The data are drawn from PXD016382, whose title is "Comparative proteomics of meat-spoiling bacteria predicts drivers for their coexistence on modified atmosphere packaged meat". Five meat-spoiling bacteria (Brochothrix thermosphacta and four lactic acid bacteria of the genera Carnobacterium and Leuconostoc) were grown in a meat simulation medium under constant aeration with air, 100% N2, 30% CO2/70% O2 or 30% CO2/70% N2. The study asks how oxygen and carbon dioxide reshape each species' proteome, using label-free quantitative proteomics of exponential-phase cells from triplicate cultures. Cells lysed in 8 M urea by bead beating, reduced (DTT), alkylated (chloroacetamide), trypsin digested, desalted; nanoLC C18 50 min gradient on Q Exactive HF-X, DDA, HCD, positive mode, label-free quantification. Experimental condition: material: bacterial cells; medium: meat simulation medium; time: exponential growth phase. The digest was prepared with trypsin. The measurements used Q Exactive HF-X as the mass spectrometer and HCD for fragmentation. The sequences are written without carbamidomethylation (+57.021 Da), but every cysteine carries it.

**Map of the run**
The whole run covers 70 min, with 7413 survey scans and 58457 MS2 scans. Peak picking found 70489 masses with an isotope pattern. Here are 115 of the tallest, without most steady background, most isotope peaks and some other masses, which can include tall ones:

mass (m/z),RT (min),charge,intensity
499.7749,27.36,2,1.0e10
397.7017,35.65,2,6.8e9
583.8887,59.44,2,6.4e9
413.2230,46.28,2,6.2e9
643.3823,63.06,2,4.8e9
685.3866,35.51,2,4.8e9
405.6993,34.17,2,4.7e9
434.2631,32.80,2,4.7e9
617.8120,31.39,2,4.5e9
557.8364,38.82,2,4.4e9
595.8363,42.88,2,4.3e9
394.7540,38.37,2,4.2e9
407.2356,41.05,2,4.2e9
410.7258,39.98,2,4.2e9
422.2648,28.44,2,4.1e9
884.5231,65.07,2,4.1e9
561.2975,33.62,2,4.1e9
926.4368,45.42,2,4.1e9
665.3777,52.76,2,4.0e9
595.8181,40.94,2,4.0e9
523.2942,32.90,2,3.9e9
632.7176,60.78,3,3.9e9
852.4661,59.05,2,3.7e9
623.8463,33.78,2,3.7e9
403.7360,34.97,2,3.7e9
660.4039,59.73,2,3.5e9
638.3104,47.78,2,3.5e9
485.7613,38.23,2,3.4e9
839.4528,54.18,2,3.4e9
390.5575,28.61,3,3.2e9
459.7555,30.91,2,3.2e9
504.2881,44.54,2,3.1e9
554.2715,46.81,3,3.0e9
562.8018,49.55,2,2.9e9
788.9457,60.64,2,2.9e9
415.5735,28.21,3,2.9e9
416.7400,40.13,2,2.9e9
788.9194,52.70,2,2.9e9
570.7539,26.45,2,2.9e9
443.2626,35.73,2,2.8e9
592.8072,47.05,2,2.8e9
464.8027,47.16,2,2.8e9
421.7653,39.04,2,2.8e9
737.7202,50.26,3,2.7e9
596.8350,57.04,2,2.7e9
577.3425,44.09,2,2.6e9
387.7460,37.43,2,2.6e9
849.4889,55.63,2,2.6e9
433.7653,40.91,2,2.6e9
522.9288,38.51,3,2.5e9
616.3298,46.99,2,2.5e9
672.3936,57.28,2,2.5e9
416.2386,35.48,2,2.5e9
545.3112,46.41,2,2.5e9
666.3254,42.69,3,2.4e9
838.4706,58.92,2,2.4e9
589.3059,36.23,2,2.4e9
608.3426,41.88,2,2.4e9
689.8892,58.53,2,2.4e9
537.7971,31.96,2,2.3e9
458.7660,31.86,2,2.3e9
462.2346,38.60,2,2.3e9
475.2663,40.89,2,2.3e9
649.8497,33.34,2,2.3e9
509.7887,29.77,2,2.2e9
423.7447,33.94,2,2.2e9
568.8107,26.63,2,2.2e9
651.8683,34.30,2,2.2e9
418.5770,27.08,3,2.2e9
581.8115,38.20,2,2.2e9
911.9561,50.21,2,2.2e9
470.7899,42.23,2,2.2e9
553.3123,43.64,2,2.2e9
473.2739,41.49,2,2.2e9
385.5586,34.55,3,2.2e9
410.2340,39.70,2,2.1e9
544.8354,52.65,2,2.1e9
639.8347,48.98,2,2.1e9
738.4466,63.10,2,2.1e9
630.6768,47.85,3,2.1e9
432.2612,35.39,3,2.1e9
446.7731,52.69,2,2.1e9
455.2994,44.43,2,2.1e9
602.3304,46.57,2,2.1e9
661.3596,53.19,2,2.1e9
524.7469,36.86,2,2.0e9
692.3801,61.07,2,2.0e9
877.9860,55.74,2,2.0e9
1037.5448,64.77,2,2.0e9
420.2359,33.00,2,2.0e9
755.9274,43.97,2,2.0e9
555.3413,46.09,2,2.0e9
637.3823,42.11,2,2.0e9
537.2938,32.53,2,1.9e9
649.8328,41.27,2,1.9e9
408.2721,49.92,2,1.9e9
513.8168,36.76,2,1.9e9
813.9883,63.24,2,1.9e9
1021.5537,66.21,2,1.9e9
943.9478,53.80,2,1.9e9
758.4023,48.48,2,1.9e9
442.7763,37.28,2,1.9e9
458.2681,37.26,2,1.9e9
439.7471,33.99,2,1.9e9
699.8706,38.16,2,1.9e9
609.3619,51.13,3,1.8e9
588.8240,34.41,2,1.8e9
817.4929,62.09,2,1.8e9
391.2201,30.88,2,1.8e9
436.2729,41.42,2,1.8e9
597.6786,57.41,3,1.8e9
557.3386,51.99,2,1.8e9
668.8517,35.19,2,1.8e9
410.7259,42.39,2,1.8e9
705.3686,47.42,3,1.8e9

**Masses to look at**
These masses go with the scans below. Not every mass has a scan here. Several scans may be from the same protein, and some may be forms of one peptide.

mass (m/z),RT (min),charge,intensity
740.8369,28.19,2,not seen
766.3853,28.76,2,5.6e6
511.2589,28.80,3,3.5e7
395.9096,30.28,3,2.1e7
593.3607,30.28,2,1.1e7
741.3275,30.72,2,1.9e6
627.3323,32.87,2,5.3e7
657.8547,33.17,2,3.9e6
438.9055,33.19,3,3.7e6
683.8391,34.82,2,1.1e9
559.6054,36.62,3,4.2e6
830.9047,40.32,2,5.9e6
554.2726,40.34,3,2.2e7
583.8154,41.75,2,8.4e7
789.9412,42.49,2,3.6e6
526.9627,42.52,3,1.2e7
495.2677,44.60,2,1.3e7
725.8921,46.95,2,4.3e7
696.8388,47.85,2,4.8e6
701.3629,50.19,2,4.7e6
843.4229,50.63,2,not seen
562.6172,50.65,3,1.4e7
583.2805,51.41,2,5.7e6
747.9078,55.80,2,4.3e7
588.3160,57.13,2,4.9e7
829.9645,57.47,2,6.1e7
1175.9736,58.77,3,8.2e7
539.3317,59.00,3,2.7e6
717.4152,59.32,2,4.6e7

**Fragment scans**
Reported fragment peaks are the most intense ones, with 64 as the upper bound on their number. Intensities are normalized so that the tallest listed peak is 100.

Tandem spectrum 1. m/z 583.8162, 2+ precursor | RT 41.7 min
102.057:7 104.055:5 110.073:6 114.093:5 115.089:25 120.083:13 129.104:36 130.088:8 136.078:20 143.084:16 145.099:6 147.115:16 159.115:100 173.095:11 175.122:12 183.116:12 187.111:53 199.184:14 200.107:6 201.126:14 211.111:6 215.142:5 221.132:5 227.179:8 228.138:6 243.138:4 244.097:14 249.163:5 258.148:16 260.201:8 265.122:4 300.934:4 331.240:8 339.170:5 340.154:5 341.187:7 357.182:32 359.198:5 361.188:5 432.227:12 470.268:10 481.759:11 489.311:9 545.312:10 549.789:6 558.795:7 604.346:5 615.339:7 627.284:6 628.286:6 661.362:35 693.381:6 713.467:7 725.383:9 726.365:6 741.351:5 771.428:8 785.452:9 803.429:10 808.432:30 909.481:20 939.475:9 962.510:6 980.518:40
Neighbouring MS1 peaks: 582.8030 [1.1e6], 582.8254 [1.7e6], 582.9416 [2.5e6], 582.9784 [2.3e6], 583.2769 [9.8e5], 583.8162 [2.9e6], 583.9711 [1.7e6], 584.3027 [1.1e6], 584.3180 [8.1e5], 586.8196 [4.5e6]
Fragment annotation: 147.115 [y1], 260.201 [y2], 331.240 [y3], 489.311 [y5], 661.362 [y7], 808.432 [y8], 909.481 [y9], 980.518 [y10], 187.111 [b2], 258.148 [b3], 359.198 [b4], 129.104 [y1-H2O], 130.088 [y1-NH3], 962.510 [y10-H2O], 481.759 [y10-H2O(2+)], 341.187 [b4-H2O], 159.115 [a2], 115.089 [internal-AA-CO], 143.084 [internal-AA], 145.099 [internal-AT-CO], 173.095 [internal-AT], 120.083 [Imm-F]
Hits:
1. SVATFGDSAALK	high, 99%

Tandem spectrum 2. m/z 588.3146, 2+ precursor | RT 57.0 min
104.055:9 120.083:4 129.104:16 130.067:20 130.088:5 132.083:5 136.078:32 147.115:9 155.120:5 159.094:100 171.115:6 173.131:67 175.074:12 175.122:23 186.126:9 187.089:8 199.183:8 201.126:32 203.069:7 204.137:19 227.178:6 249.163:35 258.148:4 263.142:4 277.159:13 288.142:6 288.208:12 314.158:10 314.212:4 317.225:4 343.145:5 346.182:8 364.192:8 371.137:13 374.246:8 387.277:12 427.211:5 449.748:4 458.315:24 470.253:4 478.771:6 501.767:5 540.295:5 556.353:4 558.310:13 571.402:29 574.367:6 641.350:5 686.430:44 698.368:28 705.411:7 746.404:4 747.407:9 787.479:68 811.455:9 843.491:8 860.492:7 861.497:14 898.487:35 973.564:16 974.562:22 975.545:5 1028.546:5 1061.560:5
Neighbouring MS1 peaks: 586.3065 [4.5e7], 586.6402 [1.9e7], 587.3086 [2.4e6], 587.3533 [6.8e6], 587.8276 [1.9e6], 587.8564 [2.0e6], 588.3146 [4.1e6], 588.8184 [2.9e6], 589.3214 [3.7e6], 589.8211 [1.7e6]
Fragment annotation: 175.122 [y1], 288.208 [y2], 387.277 [y3], 458.315 [y4], 571.402 [y5], 686.430 [y6], 787.479 [y7], 973.564 [y8], 203.069 [b2], 478.771 [y8-NH3(2+)], 371.137 [b3-H2O], 175.074 [a2], 159.094 [Imm-W]
Hits:
1. DSWTDLAVLR	high, 99%

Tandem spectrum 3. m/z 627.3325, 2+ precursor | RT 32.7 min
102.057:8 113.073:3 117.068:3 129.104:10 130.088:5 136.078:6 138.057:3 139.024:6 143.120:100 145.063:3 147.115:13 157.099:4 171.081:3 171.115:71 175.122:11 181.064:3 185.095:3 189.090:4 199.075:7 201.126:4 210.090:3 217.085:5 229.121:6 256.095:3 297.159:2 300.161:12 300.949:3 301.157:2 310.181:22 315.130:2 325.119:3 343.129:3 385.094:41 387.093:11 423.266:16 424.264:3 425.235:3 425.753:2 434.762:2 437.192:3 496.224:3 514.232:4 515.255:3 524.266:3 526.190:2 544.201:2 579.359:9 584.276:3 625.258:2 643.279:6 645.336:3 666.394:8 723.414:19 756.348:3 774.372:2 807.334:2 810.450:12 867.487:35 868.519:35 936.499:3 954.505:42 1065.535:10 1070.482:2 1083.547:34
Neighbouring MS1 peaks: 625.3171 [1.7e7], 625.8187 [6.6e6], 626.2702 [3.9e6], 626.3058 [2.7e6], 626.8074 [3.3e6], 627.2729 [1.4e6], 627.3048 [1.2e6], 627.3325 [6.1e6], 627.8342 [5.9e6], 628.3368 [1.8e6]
Fragment annotation: 147.115 [y1], 310.181 [y2], 423.266 [y3], 579.359 [y5], 666.394 [y6], 723.414 [y7], 810.450 [y8], 954.505 [y10], 1083.547 [y11], 171.115 [b2], 300.161 [b3], 129.104 [y1-H2O], 130.088 [y1-NH3], 425.235 [y9-H2O(2+)], 936.499 [y10-H2O], 1065.535 [y11-H2O], 143.120 [a2], 117.068 [internal-SG-CO], 145.063 [internal-SG], 157.099 [internal-GV], 189.090 [internal-ES-CO], 199.075 [internal-ES-H2O], 201.126 [internal-VE-CO], 217.085 [internal-ES], 229.121 [internal-VE], 301.157 [internal-GSGV], 102.057 [Imm-E], 136.078 [Imm-Y]
Hits:
1. AVESGSGSGVIYK	high, 99%

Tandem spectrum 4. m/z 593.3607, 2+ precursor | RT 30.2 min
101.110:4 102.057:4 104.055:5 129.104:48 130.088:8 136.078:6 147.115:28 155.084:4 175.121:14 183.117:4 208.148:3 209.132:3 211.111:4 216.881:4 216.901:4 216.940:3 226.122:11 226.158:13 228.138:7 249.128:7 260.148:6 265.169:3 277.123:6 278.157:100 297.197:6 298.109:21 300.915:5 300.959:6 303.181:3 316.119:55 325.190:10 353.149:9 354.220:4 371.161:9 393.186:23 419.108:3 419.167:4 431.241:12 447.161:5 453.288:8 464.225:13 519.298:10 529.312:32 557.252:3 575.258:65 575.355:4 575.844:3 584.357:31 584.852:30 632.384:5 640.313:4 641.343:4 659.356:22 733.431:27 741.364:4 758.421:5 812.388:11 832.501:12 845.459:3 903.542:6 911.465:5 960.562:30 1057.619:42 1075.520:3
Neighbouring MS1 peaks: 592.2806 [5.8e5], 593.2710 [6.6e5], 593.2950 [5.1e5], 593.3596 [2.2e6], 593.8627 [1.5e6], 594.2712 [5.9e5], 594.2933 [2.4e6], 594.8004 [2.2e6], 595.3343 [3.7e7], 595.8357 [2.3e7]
Fragment annotation: 175.121 [y1], 519.298 [y5], 632.384 [y6], 733.431 [y7], 832.501 [y8], 903.542 [y9], 960.562 [y10], 1057.619 [y11], 529.312 [y11(2+)], 226.158 [b2], 354.220 [b4], 453.288 [b5], 208.148 [b2-H2O], 209.132 [b2-NH3], 265.169 [b3-H2O], 101.110 [a1], 584.357 [precursor-H2O(2+)], 584.852 [precursor-NH3(2+)], 226.122 [internal-PGA], 228.138 [internal-GAV], 325.190 [internal-PGAV]
Hits:
1. KPGAVTITTAAR	high, 99%

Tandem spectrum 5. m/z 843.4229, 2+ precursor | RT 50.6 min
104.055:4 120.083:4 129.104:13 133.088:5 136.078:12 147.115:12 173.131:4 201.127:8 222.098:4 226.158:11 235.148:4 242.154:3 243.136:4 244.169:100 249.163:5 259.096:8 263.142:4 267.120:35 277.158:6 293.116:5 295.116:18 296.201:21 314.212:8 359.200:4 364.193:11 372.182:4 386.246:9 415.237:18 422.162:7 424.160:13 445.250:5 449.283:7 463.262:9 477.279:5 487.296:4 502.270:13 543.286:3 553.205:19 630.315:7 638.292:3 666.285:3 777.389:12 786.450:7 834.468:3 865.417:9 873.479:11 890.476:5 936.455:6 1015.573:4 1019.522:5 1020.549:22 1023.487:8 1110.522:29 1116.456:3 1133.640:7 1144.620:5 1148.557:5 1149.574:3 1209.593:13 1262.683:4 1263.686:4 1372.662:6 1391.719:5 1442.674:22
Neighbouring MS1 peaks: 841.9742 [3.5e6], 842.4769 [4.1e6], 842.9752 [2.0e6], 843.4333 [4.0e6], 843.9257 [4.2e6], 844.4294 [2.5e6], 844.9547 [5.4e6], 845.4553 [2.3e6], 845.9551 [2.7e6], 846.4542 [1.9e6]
Fragment annotation: 147.115 [y1], 244.169 [y2], 359.200 [y3], 487.296 [y4], 786.450 [y7], 873.479 [y8], 1020.549 [y9], 1133.640 [y10], 1262.683 [y11], 1391.719 [y12], 295.116 [b2], 424.160 [b3], 553.205 [b4], 666.285 [b5], 1442.674 [b12], 129.104 [y1-H2O], 226.158 [y2-H2O], 502.270 [y9-NH3(2+)], 267.120 [a2], 638.292 [a5], 243.136 [internal-EI], 259.096 [internal-EE], 293.116 [internal-YE], 372.182 [internal-EEI], 422.162 [internal-YEE], 104.055 [Imm-M], 120.083 [Imm-F], 136.078 [Imm-Y], 1263.686 [y11 13C]
Hits:
1. MYEEIFSGLEKDPK	high, 99%

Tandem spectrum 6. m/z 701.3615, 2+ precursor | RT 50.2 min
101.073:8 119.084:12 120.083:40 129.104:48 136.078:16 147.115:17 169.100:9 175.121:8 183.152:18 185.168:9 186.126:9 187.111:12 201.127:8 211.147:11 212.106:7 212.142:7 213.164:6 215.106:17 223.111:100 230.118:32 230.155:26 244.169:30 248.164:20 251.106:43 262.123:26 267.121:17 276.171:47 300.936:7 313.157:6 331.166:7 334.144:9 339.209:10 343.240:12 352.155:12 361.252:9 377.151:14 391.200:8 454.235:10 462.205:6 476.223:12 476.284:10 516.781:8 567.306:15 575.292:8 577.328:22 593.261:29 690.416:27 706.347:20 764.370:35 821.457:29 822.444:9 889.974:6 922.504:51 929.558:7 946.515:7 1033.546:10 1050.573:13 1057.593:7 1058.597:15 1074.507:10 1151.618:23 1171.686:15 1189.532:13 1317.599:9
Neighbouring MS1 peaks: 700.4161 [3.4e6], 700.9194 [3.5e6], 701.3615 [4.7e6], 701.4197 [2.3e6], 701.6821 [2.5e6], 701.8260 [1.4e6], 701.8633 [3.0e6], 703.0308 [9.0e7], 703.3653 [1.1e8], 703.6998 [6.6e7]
Fragment annotation: 147.115 [y1], 248.164 [y2], 361.252 [y3], 476.284 [y4], 577.328 [y5], 690.416 [y6], 821.457 [y7], 922.504 [y8], 1050.573 [y9], 1151.618 [y10], 251.106 [b2], 352.155 [b3], 129.104 [y1-H2O], 230.155 [y2-H2O], 343.240 [y3-H2O], 1033.546 [y9-NH3], 516.781 [y9-H2O(2+)], 567.306 [y10-H2O(2+)], 334.144 [b3-H2O], 462.205 [b4-H2O], 223.111 [a2], 313.157 [internal-TQT-H2O], 331.166 [internal-TQT], 101.073 [Imm-Q], 136.078 [Imm-Y]
Hits:
1. SYTQTMLTDITK	high, 99%

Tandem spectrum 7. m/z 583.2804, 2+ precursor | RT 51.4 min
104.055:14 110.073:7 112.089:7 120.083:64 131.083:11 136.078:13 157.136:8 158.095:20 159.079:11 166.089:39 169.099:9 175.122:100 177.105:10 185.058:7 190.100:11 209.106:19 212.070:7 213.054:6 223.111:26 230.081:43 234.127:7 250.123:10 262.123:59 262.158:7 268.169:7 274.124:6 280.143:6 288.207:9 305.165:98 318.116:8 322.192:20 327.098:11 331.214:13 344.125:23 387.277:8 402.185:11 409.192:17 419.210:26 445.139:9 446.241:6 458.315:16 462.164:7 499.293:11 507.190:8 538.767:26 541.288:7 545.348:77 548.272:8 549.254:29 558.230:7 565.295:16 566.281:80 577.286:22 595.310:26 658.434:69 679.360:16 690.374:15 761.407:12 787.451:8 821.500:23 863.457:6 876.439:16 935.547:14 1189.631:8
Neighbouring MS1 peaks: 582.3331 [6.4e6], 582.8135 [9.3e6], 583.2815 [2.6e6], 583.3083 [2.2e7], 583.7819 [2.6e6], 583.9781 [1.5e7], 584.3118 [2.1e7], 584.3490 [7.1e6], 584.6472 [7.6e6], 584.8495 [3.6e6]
Fragment annotation: 175.122 [y1], 331.214 [y3], 446.241 [y4], 577.286 [y5], 690.374 [y6], 761.407 [y7], 876.439 [y8], 159.079 [b2], 158.095 [y1-NH3], 280.143 [y5-H2O(2+)], 131.083 [a2], 262.123 [a3], 318.116 [internal-AMD], 104.055 [Imm-M], 112.089 [Imm-R-NH3]
Hits:
1. SAMDAIMDVGR	high, 99%

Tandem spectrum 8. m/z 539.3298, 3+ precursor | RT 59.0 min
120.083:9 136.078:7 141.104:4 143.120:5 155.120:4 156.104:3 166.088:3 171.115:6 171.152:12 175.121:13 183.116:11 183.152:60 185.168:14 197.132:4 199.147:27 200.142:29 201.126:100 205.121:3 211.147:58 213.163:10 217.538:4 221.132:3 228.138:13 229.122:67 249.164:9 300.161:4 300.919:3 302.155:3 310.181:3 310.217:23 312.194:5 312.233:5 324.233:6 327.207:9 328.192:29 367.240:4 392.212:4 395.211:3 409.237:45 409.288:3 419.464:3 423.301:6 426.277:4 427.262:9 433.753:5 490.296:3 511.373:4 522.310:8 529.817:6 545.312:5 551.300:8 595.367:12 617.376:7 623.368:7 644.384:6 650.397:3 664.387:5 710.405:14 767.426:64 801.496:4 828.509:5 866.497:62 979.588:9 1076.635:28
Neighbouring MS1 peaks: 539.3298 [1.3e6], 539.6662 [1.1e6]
Fragment annotation: none
Hits: unassigned

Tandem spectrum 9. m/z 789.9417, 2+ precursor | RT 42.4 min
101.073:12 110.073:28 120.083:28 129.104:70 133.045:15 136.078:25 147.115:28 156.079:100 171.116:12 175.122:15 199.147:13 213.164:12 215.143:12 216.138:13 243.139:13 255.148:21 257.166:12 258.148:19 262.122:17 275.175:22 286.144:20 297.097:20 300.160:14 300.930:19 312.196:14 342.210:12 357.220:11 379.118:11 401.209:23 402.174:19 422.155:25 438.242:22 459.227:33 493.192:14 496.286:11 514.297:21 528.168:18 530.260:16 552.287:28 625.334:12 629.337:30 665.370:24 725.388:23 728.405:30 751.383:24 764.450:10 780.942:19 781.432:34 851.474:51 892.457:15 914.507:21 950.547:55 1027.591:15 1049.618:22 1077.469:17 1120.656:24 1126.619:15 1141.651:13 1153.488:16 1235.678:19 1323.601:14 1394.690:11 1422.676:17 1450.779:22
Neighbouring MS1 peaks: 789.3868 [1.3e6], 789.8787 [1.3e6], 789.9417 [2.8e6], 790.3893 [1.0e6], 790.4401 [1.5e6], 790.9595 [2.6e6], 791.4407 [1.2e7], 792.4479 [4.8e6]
Fragment annotation: 147.115 [y1], 275.175 [y2], 438.242 [y3], 552.287 [y4], 665.370 [y5], 764.450 [y6], 851.474 [y7], 950.547 [y8], 1049.618 [y9], 1120.656 [y10], 1235.678 [y11], 1450.779 [y13], 216.138 [b2], 459.227 [b4], 530.260 [b5], 629.337 [b6], 728.405 [b7], 914.507 [b9], 1027.591 [b10], 514.297 [b10(2+)], 1141.651 [b11], 129.104 [y1-H2O], 257.166 [y2-H2O], 258.148 [y2-NH3], 780.942 [precursor-H2O(2+)], 781.432 [precursor-NH3(2+)], 286.144 [internal-DAV], 357.220 [internal-AVVS], 101.073 [Imm-Q], 136.078 [Imm-Y]
Hits:
1. KSQDAVVSVLNYQK	high, 99%

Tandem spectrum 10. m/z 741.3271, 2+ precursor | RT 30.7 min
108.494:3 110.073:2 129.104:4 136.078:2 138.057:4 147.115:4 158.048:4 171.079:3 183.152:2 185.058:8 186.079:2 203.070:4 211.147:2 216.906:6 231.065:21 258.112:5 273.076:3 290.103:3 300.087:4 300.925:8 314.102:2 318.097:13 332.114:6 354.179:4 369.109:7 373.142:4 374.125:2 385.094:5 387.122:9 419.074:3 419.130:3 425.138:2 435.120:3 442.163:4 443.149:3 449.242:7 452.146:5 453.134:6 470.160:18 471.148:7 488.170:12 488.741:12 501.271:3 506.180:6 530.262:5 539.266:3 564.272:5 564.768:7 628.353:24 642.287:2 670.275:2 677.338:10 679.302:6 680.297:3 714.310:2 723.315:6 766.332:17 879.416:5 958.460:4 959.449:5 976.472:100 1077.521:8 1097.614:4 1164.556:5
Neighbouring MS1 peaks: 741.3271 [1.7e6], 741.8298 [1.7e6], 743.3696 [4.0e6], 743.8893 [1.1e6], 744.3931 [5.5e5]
Fragment annotation: 147.115 [y1], 449.242 [y4], 564.272 [y5], 679.302 [y6], 766.332 [y7], 879.416 [y8], 976.472 [y9], 488.741 [y9(2+)], 1077.521 [y10], 539.266 [y10(2+)], 1164.556 [y11], 231.065 [b2], 318.097 [b3], 506.180 [b5], 129.104 [y1-H2O], 958.460 [y9-H2O], 959.449 [y9-NH3], 530.262 [y10-H2O(2+)], 300.087 [b3-H2O], 387.122 [b4-H2O], 488.170 [b5-H2O], 203.070 [a2], 290.103 [a3], 183.152 [internal-PL-CO], 211.147 [internal-PL]
Hits:
1. N(deam)DSSTPLSDDNSTK	high, 99%

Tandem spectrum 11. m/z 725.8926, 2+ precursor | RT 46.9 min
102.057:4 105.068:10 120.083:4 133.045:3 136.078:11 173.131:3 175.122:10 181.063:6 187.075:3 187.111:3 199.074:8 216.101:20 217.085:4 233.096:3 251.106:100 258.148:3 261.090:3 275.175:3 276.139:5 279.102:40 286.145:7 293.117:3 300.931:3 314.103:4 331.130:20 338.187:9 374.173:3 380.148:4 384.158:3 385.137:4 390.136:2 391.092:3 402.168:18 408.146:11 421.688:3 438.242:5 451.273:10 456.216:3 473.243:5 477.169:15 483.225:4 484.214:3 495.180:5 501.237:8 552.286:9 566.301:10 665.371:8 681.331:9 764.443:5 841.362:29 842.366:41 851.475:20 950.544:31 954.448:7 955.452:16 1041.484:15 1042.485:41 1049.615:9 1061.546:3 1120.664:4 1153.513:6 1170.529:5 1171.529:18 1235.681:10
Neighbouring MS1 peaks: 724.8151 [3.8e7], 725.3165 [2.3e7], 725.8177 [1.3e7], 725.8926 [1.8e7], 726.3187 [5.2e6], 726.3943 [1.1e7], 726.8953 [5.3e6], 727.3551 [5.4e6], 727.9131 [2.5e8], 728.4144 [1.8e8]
Relative to scan 9, this peptide measures about 128.10 Da lighter. Recurring here: scan 9's y3, y4, y5, y6, y7, y8, y9 and y11. Shifted by that mass: scan 9's b4 to 331.130 (b3 here), b5 to 402.168 (b4 here), b6 to 501.237 (b5 here).
Fragment annotation: 275.175 [y2], 438.242 [y3], 552.286 [y4], 665.371 [y5], 764.443 [y6], 851.475 [y7], 950.544 [y8], 1049.615 [y9], 1235.681 [y11], 216.101 [b2], 331.130 [b3], 402.168 [b4], 501.237 [b5], 258.148 [y2-NH3], 199.074 [b2-NH3], 314.103 [b3-NH3], 384.158 [b4-H2O], 385.137 [b4-NH3], 483.225 [b5-H2O], 484.214 [b5-NH3], 374.173 [a4], 473.243 [a5], 286.145 [internal-DAV], 136.078 [Imm-Y]
Hits:
1. SQDAVVSVLNYQK	high, 99%
Probable co-eluting peptide: DYESICDDIYR (2+), giving 175.122 [y1], 279.102 [b2], 338.187 [y2], 408.146 [b3], 451.273 [y3], 495.180 [b4], 566.301 [y4], 681.331 [y5], 841.362 [y6], 954.448 [y7], 1041.484 [y8], 1170.529 [y9]

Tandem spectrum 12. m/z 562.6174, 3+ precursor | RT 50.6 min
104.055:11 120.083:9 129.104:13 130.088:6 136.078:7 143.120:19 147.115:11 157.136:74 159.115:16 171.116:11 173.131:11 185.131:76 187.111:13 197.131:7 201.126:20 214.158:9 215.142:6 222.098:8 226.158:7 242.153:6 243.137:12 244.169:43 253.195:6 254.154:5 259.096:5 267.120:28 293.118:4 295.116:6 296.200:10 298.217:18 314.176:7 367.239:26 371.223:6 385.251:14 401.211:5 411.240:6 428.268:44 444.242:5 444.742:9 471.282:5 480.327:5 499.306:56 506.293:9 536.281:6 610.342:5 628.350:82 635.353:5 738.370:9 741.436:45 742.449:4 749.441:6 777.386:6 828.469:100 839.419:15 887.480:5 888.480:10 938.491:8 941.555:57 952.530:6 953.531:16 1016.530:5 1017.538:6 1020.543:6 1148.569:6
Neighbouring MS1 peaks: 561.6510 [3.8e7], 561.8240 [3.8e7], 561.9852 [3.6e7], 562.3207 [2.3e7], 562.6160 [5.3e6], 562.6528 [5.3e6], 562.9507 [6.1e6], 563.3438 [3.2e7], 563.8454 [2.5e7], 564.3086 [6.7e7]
Same neutral mass as scan 5, in a different charge state and at about the same time. Recurring here: scan 5's b2, y1, y2 and y9.
Fragment annotation: 147.115 [y1], 244.169 [y2], 1020.543 [y9], 295.116 [b2], 130.088 [y1-NH3], 267.120 [a2], 104.055 [Imm-M], 120.083 [Imm-F], 136.078 [Imm-Y]
Hits:
1. MYEEIFSGLEKDPK	fairly high, 90%

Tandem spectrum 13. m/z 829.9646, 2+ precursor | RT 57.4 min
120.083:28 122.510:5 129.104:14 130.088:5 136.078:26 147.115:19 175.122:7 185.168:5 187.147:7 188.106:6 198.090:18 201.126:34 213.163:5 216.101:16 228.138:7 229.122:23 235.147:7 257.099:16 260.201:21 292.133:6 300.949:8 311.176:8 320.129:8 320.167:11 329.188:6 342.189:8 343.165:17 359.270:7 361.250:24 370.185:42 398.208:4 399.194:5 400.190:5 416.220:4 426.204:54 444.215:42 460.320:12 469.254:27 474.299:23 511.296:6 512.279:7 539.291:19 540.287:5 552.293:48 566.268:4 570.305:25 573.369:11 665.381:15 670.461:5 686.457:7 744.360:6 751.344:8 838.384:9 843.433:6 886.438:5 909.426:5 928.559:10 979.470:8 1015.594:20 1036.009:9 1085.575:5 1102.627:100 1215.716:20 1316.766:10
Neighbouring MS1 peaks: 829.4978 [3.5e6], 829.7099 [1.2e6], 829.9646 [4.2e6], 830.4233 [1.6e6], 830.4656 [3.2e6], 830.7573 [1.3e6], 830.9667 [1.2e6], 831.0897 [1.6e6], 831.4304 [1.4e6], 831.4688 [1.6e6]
Fragment annotation: 147.115 [y1], 260.201 [y2], 359.270 [y3], 474.299 [y4], 573.369 [y5], 686.457 [y6], 928.559 [y8], 1015.594 [y9], 1102.627 [y10], 1215.716 [y11], 1316.766 [y12], 229.122 [b2], 343.165 [b3], 444.215 [b4], 129.104 [y1-H2O], 130.088 [y1-NH3], 426.204 [b4-H2O], 539.291 [b5-H2O], 201.126 [a2], 416.220 [a4], 185.168 [internal-LV-CO], 188.106 [internal-NT-CO], 198.090 [internal-NT-H2O], 213.163 [internal-LV], 216.101 [internal-NT], 228.138 [internal-LN], 311.176 [internal-LNT-H2O], 329.188 [internal-LNT]
Hits:
1. DLNTISSNQLVDVLK	high, 99%

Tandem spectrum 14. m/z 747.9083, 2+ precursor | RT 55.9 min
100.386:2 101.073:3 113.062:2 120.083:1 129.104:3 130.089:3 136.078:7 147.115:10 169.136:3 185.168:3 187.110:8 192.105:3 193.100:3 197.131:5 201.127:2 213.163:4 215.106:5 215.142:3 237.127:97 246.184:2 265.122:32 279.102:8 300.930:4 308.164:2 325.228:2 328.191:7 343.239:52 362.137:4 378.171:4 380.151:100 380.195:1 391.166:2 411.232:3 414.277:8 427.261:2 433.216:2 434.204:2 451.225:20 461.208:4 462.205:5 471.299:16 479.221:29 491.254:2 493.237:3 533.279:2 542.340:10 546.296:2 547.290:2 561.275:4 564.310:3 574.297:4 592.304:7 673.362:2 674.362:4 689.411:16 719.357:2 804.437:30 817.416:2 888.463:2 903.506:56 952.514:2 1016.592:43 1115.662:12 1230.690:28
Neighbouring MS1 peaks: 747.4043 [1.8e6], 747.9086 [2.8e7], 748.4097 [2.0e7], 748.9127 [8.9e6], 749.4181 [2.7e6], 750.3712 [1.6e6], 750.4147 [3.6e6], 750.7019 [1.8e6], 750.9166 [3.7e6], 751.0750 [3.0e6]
Fragment annotation: 147.115 [y1], 246.184 [y2], 343.239 [y3], 414.277 [y4], 471.299 [y5], 542.340 [y6], 689.411 [y7], 804.437 [y8], 903.506 [y9], 1016.592 [y10], 1115.662 [y11], 1230.690 [y12], 265.122 [b2], 380.151 [b3], 479.221 [b4], 592.304 [b5], 129.104 [y1-H2O], 130.089 [y1-NH3], 325.228 [y3-H2O], 362.137 [b3-H2O], 461.208 [b4-H2O], 574.297 [b5-H2O], 673.362 [b6-H2O], 237.127 [a2], 451.225 [a4], 564.310 [a5], 169.136 [internal-PV-CO], 185.168 [internal-VI-CO], 187.110 [internal-DV-CO], 197.131 [internal-PV], 213.163 [internal-VI], 215.106 [internal-DV], 279.102 [internal-YD], 328.191 [internal-DVI], 378.171 [internal-YDV], 391.166 [internal-DFAG], 427.261 [internal-DVIV], 433.216 [internal-VDFA], 491.254 [internal-YDVI], 120.083 [Imm-F], 136.078 [Imm-Y]
Hits:
1. TYDVIVDFAGAPVK	high, 99%

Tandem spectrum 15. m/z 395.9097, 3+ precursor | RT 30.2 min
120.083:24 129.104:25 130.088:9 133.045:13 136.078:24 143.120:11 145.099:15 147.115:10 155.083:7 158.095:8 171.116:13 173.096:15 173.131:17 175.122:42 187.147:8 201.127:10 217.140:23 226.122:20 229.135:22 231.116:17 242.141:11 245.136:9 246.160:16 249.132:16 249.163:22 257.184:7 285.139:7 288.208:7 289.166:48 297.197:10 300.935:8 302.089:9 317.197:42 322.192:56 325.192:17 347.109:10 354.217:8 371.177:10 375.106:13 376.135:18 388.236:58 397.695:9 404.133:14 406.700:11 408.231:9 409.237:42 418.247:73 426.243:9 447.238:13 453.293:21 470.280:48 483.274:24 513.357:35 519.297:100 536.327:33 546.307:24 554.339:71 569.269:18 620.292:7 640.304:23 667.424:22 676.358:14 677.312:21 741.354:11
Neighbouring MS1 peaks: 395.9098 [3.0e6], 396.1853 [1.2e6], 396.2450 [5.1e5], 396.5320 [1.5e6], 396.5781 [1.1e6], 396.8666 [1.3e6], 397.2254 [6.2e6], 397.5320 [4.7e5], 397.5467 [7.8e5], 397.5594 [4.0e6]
Same neutral mass as scan 4, in a different charge state and at about the same time. The peaks in common include scan 4's b4, b5, y1 and y5.
Fragment annotation: 175.122 [y1], 246.160 [y2], 317.197 [y3], 418.247 [y4], 519.297 [y5], 354.217 [b4], 453.293 [b5], 554.339 [b6], 667.424 [b7], 158.095 [y1-NH3], 229.135 [y2-NH3], 536.327 [b6-H2O], 226.122 [internal-PGA], 325.192 [internal-PGAV], 426.243 [internal-PGAVT]
Hits:
1. KPGAVTITTAAR	high, 99%
Probable co-eluting peptide: EFVATACPHR (3+), giving 409.237 [y3], 569.269 [y4], 640.304 [y5], 741.354 [y6]

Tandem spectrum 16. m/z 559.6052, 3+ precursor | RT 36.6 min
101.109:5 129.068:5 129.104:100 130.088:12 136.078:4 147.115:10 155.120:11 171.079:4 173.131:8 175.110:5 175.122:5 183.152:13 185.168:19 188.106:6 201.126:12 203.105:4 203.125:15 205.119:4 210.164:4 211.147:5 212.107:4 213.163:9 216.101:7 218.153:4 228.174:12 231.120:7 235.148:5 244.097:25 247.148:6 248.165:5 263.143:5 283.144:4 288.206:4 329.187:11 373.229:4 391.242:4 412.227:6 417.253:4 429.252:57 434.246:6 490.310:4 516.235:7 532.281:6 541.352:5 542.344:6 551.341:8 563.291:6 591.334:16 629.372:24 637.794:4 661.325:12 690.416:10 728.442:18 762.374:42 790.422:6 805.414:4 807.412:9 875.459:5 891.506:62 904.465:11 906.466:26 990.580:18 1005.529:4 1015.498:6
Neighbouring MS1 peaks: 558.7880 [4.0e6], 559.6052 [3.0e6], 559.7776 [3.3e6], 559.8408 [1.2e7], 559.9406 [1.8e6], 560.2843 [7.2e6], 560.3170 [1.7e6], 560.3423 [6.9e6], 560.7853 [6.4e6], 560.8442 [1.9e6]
Fragment annotation: 175.122 [y1], 637.794 [y10(2+)], 203.105 [b2], 175.110 [a2]
Hits:
1. TTTVEIMDQQAM(ox)HR	very low, 35%
2. TTTVEIM(ox)DQQAMHR	very low, 25%

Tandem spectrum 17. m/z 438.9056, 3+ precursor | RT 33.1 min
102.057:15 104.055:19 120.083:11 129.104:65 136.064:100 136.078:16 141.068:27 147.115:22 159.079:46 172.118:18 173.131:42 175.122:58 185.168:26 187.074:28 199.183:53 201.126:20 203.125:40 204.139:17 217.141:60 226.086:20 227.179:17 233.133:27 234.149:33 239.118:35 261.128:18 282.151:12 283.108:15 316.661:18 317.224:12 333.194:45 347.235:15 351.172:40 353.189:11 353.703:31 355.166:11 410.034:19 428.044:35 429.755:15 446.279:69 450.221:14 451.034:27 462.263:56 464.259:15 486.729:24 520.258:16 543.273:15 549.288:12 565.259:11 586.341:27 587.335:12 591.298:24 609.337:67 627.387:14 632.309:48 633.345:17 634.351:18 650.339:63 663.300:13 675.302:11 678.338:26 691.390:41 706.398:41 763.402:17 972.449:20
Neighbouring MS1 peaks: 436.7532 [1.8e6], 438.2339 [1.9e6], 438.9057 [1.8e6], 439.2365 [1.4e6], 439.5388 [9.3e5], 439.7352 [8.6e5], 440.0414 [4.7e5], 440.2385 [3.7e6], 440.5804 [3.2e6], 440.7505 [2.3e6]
Fragment annotation: 175.122 [y1], 333.194 [y3], 446.279 [y4], 706.398 [y6], 353.703 [y6(2+)], 239.118 [b2], 520.258 [b5-H2O], 591.298 [b6-H2O], 136.078 [Imm-Y]
Hits:
1. THPTTAPYLSAR	high, 99%

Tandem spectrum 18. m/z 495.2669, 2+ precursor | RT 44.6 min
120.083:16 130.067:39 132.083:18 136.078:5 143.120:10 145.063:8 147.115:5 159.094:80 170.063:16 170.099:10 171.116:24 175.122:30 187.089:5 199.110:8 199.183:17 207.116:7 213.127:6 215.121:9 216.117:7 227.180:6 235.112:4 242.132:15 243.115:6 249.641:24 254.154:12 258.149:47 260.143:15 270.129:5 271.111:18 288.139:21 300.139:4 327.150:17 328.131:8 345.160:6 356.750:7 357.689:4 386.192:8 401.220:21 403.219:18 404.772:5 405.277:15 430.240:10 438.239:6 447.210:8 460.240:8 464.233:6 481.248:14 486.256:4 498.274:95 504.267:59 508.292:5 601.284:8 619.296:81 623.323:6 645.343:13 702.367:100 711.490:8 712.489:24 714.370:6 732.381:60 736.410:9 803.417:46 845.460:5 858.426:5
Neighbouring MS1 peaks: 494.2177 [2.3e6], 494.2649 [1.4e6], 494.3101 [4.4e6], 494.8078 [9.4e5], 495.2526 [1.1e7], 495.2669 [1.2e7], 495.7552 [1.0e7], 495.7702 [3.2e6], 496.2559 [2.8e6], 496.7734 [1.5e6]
Fragment annotation: 175.122 [y1], 403.219 [y3], 504.267 [y4], 619.296 [y5], 732.381 [y6], 845.460 [y7], 145.063 [b2], 258.149 [b3], 386.192 [y3-NH3], 486.256 [y4-H2O], 601.284 [y5-H2O], 714.370 [y6-H2O], 357.689 [y6-H2O(2+)]
Hits:
1. SGLLDTPMR	high, 99%
Probable co-eluting peptide: WTGFPPER (2+), giving 288.139 [b2], 345.160 [b3], 401.220 [y3], 498.274 [y4], 645.343 [y5], 702.367 [y6], 803.417 [y7]

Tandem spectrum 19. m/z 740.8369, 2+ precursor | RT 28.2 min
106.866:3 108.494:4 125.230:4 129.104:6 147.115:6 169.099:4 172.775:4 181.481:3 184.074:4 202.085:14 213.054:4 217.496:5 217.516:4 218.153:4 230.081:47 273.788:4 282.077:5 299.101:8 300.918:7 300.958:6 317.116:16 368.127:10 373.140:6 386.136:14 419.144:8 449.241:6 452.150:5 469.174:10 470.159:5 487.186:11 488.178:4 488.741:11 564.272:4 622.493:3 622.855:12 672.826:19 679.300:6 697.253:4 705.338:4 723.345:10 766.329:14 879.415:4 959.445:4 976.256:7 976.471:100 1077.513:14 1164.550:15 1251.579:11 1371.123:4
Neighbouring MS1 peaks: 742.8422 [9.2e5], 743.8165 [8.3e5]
Compared with scan 10, this peptide measures about 0.98 Da lighter. The peaks in common include that scan's y5, y6, y7, y8, y9, y9(2+), y10 and y11. Shifted by that mass: that scan's b2 to 230.081, b3 to 317.116.
Fragment annotation: 147.115 [y1], 449.241 [y4], 564.272 [y5], 679.300 [y6], 766.329 [y7], 879.415 [y8], 976.471 [y9], 488.741 [y9(2+)], 1077.513 [y10], 1164.550 [y11], 1251.579 [y12], 230.081 [b2], 317.116 [b3], 129.104 [y1-H2O], 959.445 [y9-NH3], 213.054 [b2-NH3], 299.101 [b3-H2O], 386.136 [b4-H2O], 487.186 [b5-H2O], 488.178 [b5-NH3], 202.085 [a2]
Hits:
1. NDSSTPLSDDNSTK	high, 99%

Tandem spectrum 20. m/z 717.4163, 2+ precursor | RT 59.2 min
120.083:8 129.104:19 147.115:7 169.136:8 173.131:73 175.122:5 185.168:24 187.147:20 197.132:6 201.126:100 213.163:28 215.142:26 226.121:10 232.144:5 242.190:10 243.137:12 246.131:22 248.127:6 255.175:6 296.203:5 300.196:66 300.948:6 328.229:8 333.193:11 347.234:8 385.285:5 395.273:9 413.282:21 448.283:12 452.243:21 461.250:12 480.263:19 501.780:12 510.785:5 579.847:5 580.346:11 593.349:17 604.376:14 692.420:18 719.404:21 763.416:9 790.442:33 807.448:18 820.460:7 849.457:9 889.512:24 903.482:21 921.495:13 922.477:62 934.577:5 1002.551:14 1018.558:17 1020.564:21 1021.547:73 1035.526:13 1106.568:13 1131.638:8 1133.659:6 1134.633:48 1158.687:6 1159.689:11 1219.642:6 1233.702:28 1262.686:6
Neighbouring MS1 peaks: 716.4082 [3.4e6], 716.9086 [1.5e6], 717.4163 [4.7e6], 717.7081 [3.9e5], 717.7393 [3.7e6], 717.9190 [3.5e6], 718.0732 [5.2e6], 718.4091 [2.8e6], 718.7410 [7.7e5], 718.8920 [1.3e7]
Fragment annotation: 175.122 [y1], 232.144 [y2], 333.193 [y3], 480.263 [y4], 593.349 [y5], 692.420 [y6], 807.448 [y7], 922.477 [y8], 1021.547 [y9], 1134.633 [y10], 1233.702 [y11], 201.126 [b2], 300.196 [b3], 413.282 [b4], 395.273 [b4-H2O], 173.131 [a2], 385.285 [a4], 185.168 [internal-VL-CO], 213.163 [internal-VL], 120.083 [Imm-F]
Hits:
1. TVVLVDDVLFTGR	high, 99%
Probable co-eluting peptide: TLLAGEGIDFEIR (2+), giving 215.142 [b2], 328.229 [b3], 849.457 [y7], 1035.526 [y9], 1106.568 [y10], 1219.642 [y11]

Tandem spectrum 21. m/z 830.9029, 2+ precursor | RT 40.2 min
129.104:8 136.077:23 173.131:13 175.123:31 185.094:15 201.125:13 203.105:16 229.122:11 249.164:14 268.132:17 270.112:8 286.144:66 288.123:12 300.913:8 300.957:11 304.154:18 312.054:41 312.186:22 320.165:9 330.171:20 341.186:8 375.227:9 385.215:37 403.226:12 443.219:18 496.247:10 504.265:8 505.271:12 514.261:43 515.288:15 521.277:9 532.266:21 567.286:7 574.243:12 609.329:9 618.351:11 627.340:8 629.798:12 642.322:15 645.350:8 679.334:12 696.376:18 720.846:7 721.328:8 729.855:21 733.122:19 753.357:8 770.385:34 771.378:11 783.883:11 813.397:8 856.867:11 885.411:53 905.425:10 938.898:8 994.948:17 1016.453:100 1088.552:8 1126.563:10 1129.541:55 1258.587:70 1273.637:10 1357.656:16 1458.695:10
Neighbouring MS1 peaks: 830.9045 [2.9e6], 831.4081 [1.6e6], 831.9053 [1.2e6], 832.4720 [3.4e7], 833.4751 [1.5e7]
Fragment annotation: 175.123 [y1], 312.186 [y2], 443.219 [y3], 514.261 [y4], 642.322 [y5], 770.385 [y6], 885.411 [y7], 1016.453 [y8], 1129.541 [y9], 1258.587 [y10], 629.798 [y10(2+)], 1357.656 [y11], 679.334 [y11(2+)], 1458.695 [y12], 729.855 [y12(2+)], 203.105 [b2], 304.154 [b3], 403.226 [b4], 532.266 [b5], 645.350 [b6], 753.357 [y6-NH3], 720.846 [y12-H2O(2+)], 721.328 [y12-NH3(2+)], 771.378 [y13-H2O(2+)], 185.094 [b2-H2O], 286.144 [b3-H2O], 385.215 [b4-H2O], 627.340 [b6-H2O], 375.227 [a4], 173.131 [internal-TV-CO], 201.125 [internal-TV], 229.122 [internal-VE], 330.171 [internal-TVE]
Hits:
1. TTTVEIMDQQAMHR	high, 99%

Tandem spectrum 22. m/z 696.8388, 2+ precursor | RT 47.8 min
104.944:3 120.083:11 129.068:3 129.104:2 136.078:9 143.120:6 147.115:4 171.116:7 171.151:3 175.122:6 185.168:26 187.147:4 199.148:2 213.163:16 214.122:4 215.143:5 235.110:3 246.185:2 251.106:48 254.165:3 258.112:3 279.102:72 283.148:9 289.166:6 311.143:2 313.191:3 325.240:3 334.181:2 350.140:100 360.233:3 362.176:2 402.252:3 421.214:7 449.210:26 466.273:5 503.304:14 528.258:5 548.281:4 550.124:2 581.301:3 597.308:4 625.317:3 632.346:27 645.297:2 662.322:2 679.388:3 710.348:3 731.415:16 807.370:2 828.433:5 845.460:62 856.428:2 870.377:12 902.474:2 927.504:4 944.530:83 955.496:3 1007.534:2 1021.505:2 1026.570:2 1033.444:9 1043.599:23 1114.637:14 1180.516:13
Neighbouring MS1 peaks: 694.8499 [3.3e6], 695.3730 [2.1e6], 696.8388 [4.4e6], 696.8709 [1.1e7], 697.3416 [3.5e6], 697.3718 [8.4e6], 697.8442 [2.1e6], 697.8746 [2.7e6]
Fragment annotation: 147.115 [y1], 246.185 [y2], 466.273 [y4], 581.301 [y5], 710.348 [y6], 870.377 [y7], 1033.444 [y8], 1180.516 [y9], 213.163 [b2], 360.233 [b3], 129.104 [y1-H2O], 185.168 [a2], 120.083 [Imm-F], 136.078 [Imm-Y]
Hits:
1. LVFYCEDGYVK	high, 99%
Probable co-eluting peptide: DYAVVNVETLNR (2+), giving 175.122 [y1], 279.102 [b2], 289.166 [y2], 350.140 [b3], 402.252 [y3], 449.210 [b4], 503.304 [y4], 548.281 [b5], 632.346 [y5], 662.322 [b6], 731.415 [y6], 845.460 [y7], 944.530 [y8], 1043.599 [y9], 1114.637 [y10]

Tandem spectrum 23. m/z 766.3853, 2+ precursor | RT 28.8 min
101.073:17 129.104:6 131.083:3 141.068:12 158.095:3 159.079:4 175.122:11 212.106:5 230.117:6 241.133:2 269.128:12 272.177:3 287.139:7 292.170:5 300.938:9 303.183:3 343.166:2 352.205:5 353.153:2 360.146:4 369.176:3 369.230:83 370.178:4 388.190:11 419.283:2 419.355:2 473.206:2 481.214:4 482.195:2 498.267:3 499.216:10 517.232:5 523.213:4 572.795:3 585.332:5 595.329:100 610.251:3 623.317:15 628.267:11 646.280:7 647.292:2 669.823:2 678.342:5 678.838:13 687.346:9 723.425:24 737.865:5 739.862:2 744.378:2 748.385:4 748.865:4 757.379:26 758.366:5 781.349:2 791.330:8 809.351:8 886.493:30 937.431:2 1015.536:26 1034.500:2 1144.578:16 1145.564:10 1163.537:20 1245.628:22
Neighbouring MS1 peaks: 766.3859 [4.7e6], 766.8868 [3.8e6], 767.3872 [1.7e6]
Fragment annotation: 175.122 [y1], 272.177 [y2], 369.230 [y3], 595.329 [y5], 723.425 [y6], 886.493 [y7], 1015.536 [y8], 1144.578 [y9], 572.795 [y9(2+)], 1245.628 [y10], 623.317 [y10(2+)], 687.346 [y11(2+)], 737.865 [y12(2+)], 159.079 [b2], 287.139 [b3], 388.190 [b4], 517.232 [b5], 646.280 [b6], 809.351 [b7], 937.431 [b8], 1034.500 [b9], 1163.537 [b10], 158.095 [y1-NH3], 352.205 [y3-NH3], 678.342 [y11-H2O(2+)], 678.838 [y11-NH3(2+)], 141.068 [b2-H2O], 269.128 [b3-H2O], 370.178 [b4-H2O], 499.216 [b5-H2O], 628.267 [b6-H2O], 791.330 [b7-H2O], 131.083 [a2], 781.349 [a7], 757.379 [precursor-H2O(2+)], 212.106 [internal-TQ-H2O], 230.117 [internal-TQ], 292.170 [internal-YK], 360.146 [internal-TEE], 523.213 [internal-TEEY], 101.073 [Imm-Q]
Hits:
1. GTQTEEYKPEPPR	high, 99%

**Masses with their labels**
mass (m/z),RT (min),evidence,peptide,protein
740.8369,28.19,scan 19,NDSSTPLSDDNSTK,Serine protease (A0A1D2LMJ5)
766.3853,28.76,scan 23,GTQTEEYKPEPPR,Serine protease (A0A1D2LMJ5)
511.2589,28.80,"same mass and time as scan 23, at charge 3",GTQTEEYKPEPPR,Serine protease (A0A1D2LMJ5)
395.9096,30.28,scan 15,KPGAVTITTAAR,folE
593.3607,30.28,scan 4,KPGAVTITTAAR,folE
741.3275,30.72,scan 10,N(deam)DSSTPLSDDNSTK,Serine protease (A0A1D2LMJ5)
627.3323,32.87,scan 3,AVESGSGSGVIYK,Serine protease (A0A1D2LMJ5)
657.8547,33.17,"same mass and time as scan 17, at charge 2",THPTTAPYLSAR,walI
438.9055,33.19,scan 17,THPTTAPYLSAR,walI
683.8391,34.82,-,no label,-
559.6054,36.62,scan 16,TTTVEIMDQQAM(ox)HR (only a guess),"pyrR, if the peptide is right"
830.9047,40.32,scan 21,TTTVEIMDQQAMHR,pyrR
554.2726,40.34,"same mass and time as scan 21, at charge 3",TTTVEIMDQQAMHR,pyrR
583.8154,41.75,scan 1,SVATFGDSAALK,Serine protease (A0A1D2LMJ5)
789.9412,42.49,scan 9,KSQDAVVSVLNYQK,Serine protease (A0A1D2LMJ5)
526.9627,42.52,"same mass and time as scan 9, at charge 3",KSQDAVVSVLNYQK,Serine protease (A0A1D2LMJ5)
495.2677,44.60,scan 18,SGLLDTPMR,folE
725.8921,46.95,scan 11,SQDAVVSVLNYQK,Serine protease (A0A1D2LMJ5)
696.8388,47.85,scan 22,LVFYCEDGYVK,walI
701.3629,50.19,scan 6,SYTQTMLTDITK,walI
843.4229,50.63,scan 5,MYEEIFSGLEKDPK,folE
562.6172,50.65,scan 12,MYEEIFSGLEKDPK,folE
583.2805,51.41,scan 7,SAMDAIMDVGR,pyrR
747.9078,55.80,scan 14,TYDVIVDFAGAPVK,Serine protease (A0A1D2LMJ5)
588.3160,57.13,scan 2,DSWTDLAVLR,Serine protease (A0A1D2LMJ5)
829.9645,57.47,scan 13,DLNTISSNQLVDVLK,Serine protease (A0A1D2LMJ5)
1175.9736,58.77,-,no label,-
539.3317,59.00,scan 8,no label,-
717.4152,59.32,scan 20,TVVLVDDVLFTGR,pyrR

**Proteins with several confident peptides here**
- Scans 1, 2, 3, 9, 10, 11, 13, 14, 19 and 23: 9 peptides of Serine protease (CNY62_05420, A0A1D2LMJ5). These scans cover residues 21-33, 70-83, 107-120, 144-156, 195-204, 212-223, 343-357 and 384-397 of its 442 residues.
- Scans 4, 5, 12, 15 and 18: 3 peptides of GTP cyclohydrolase 1 (folE, A0A1D2KB87). These scans cover residues 26-34, 38-51 and 157-168 of its 186 residues.
- Scans 6, 17 and 22: 3 peptides of Putative regulator of WalRK (walI, A0A1D2K426). These scans cover residues 60-71 and 160-182 of its 271 residues.
- Scans 7, 20 and 21: 3 peptides of Bifunctional protein PyrR (pyrR, A0A1D2KVV7). These scans cover residues 2-15, 101-113 and 117-127 of its 184 residues. Scan 16 may belong here too.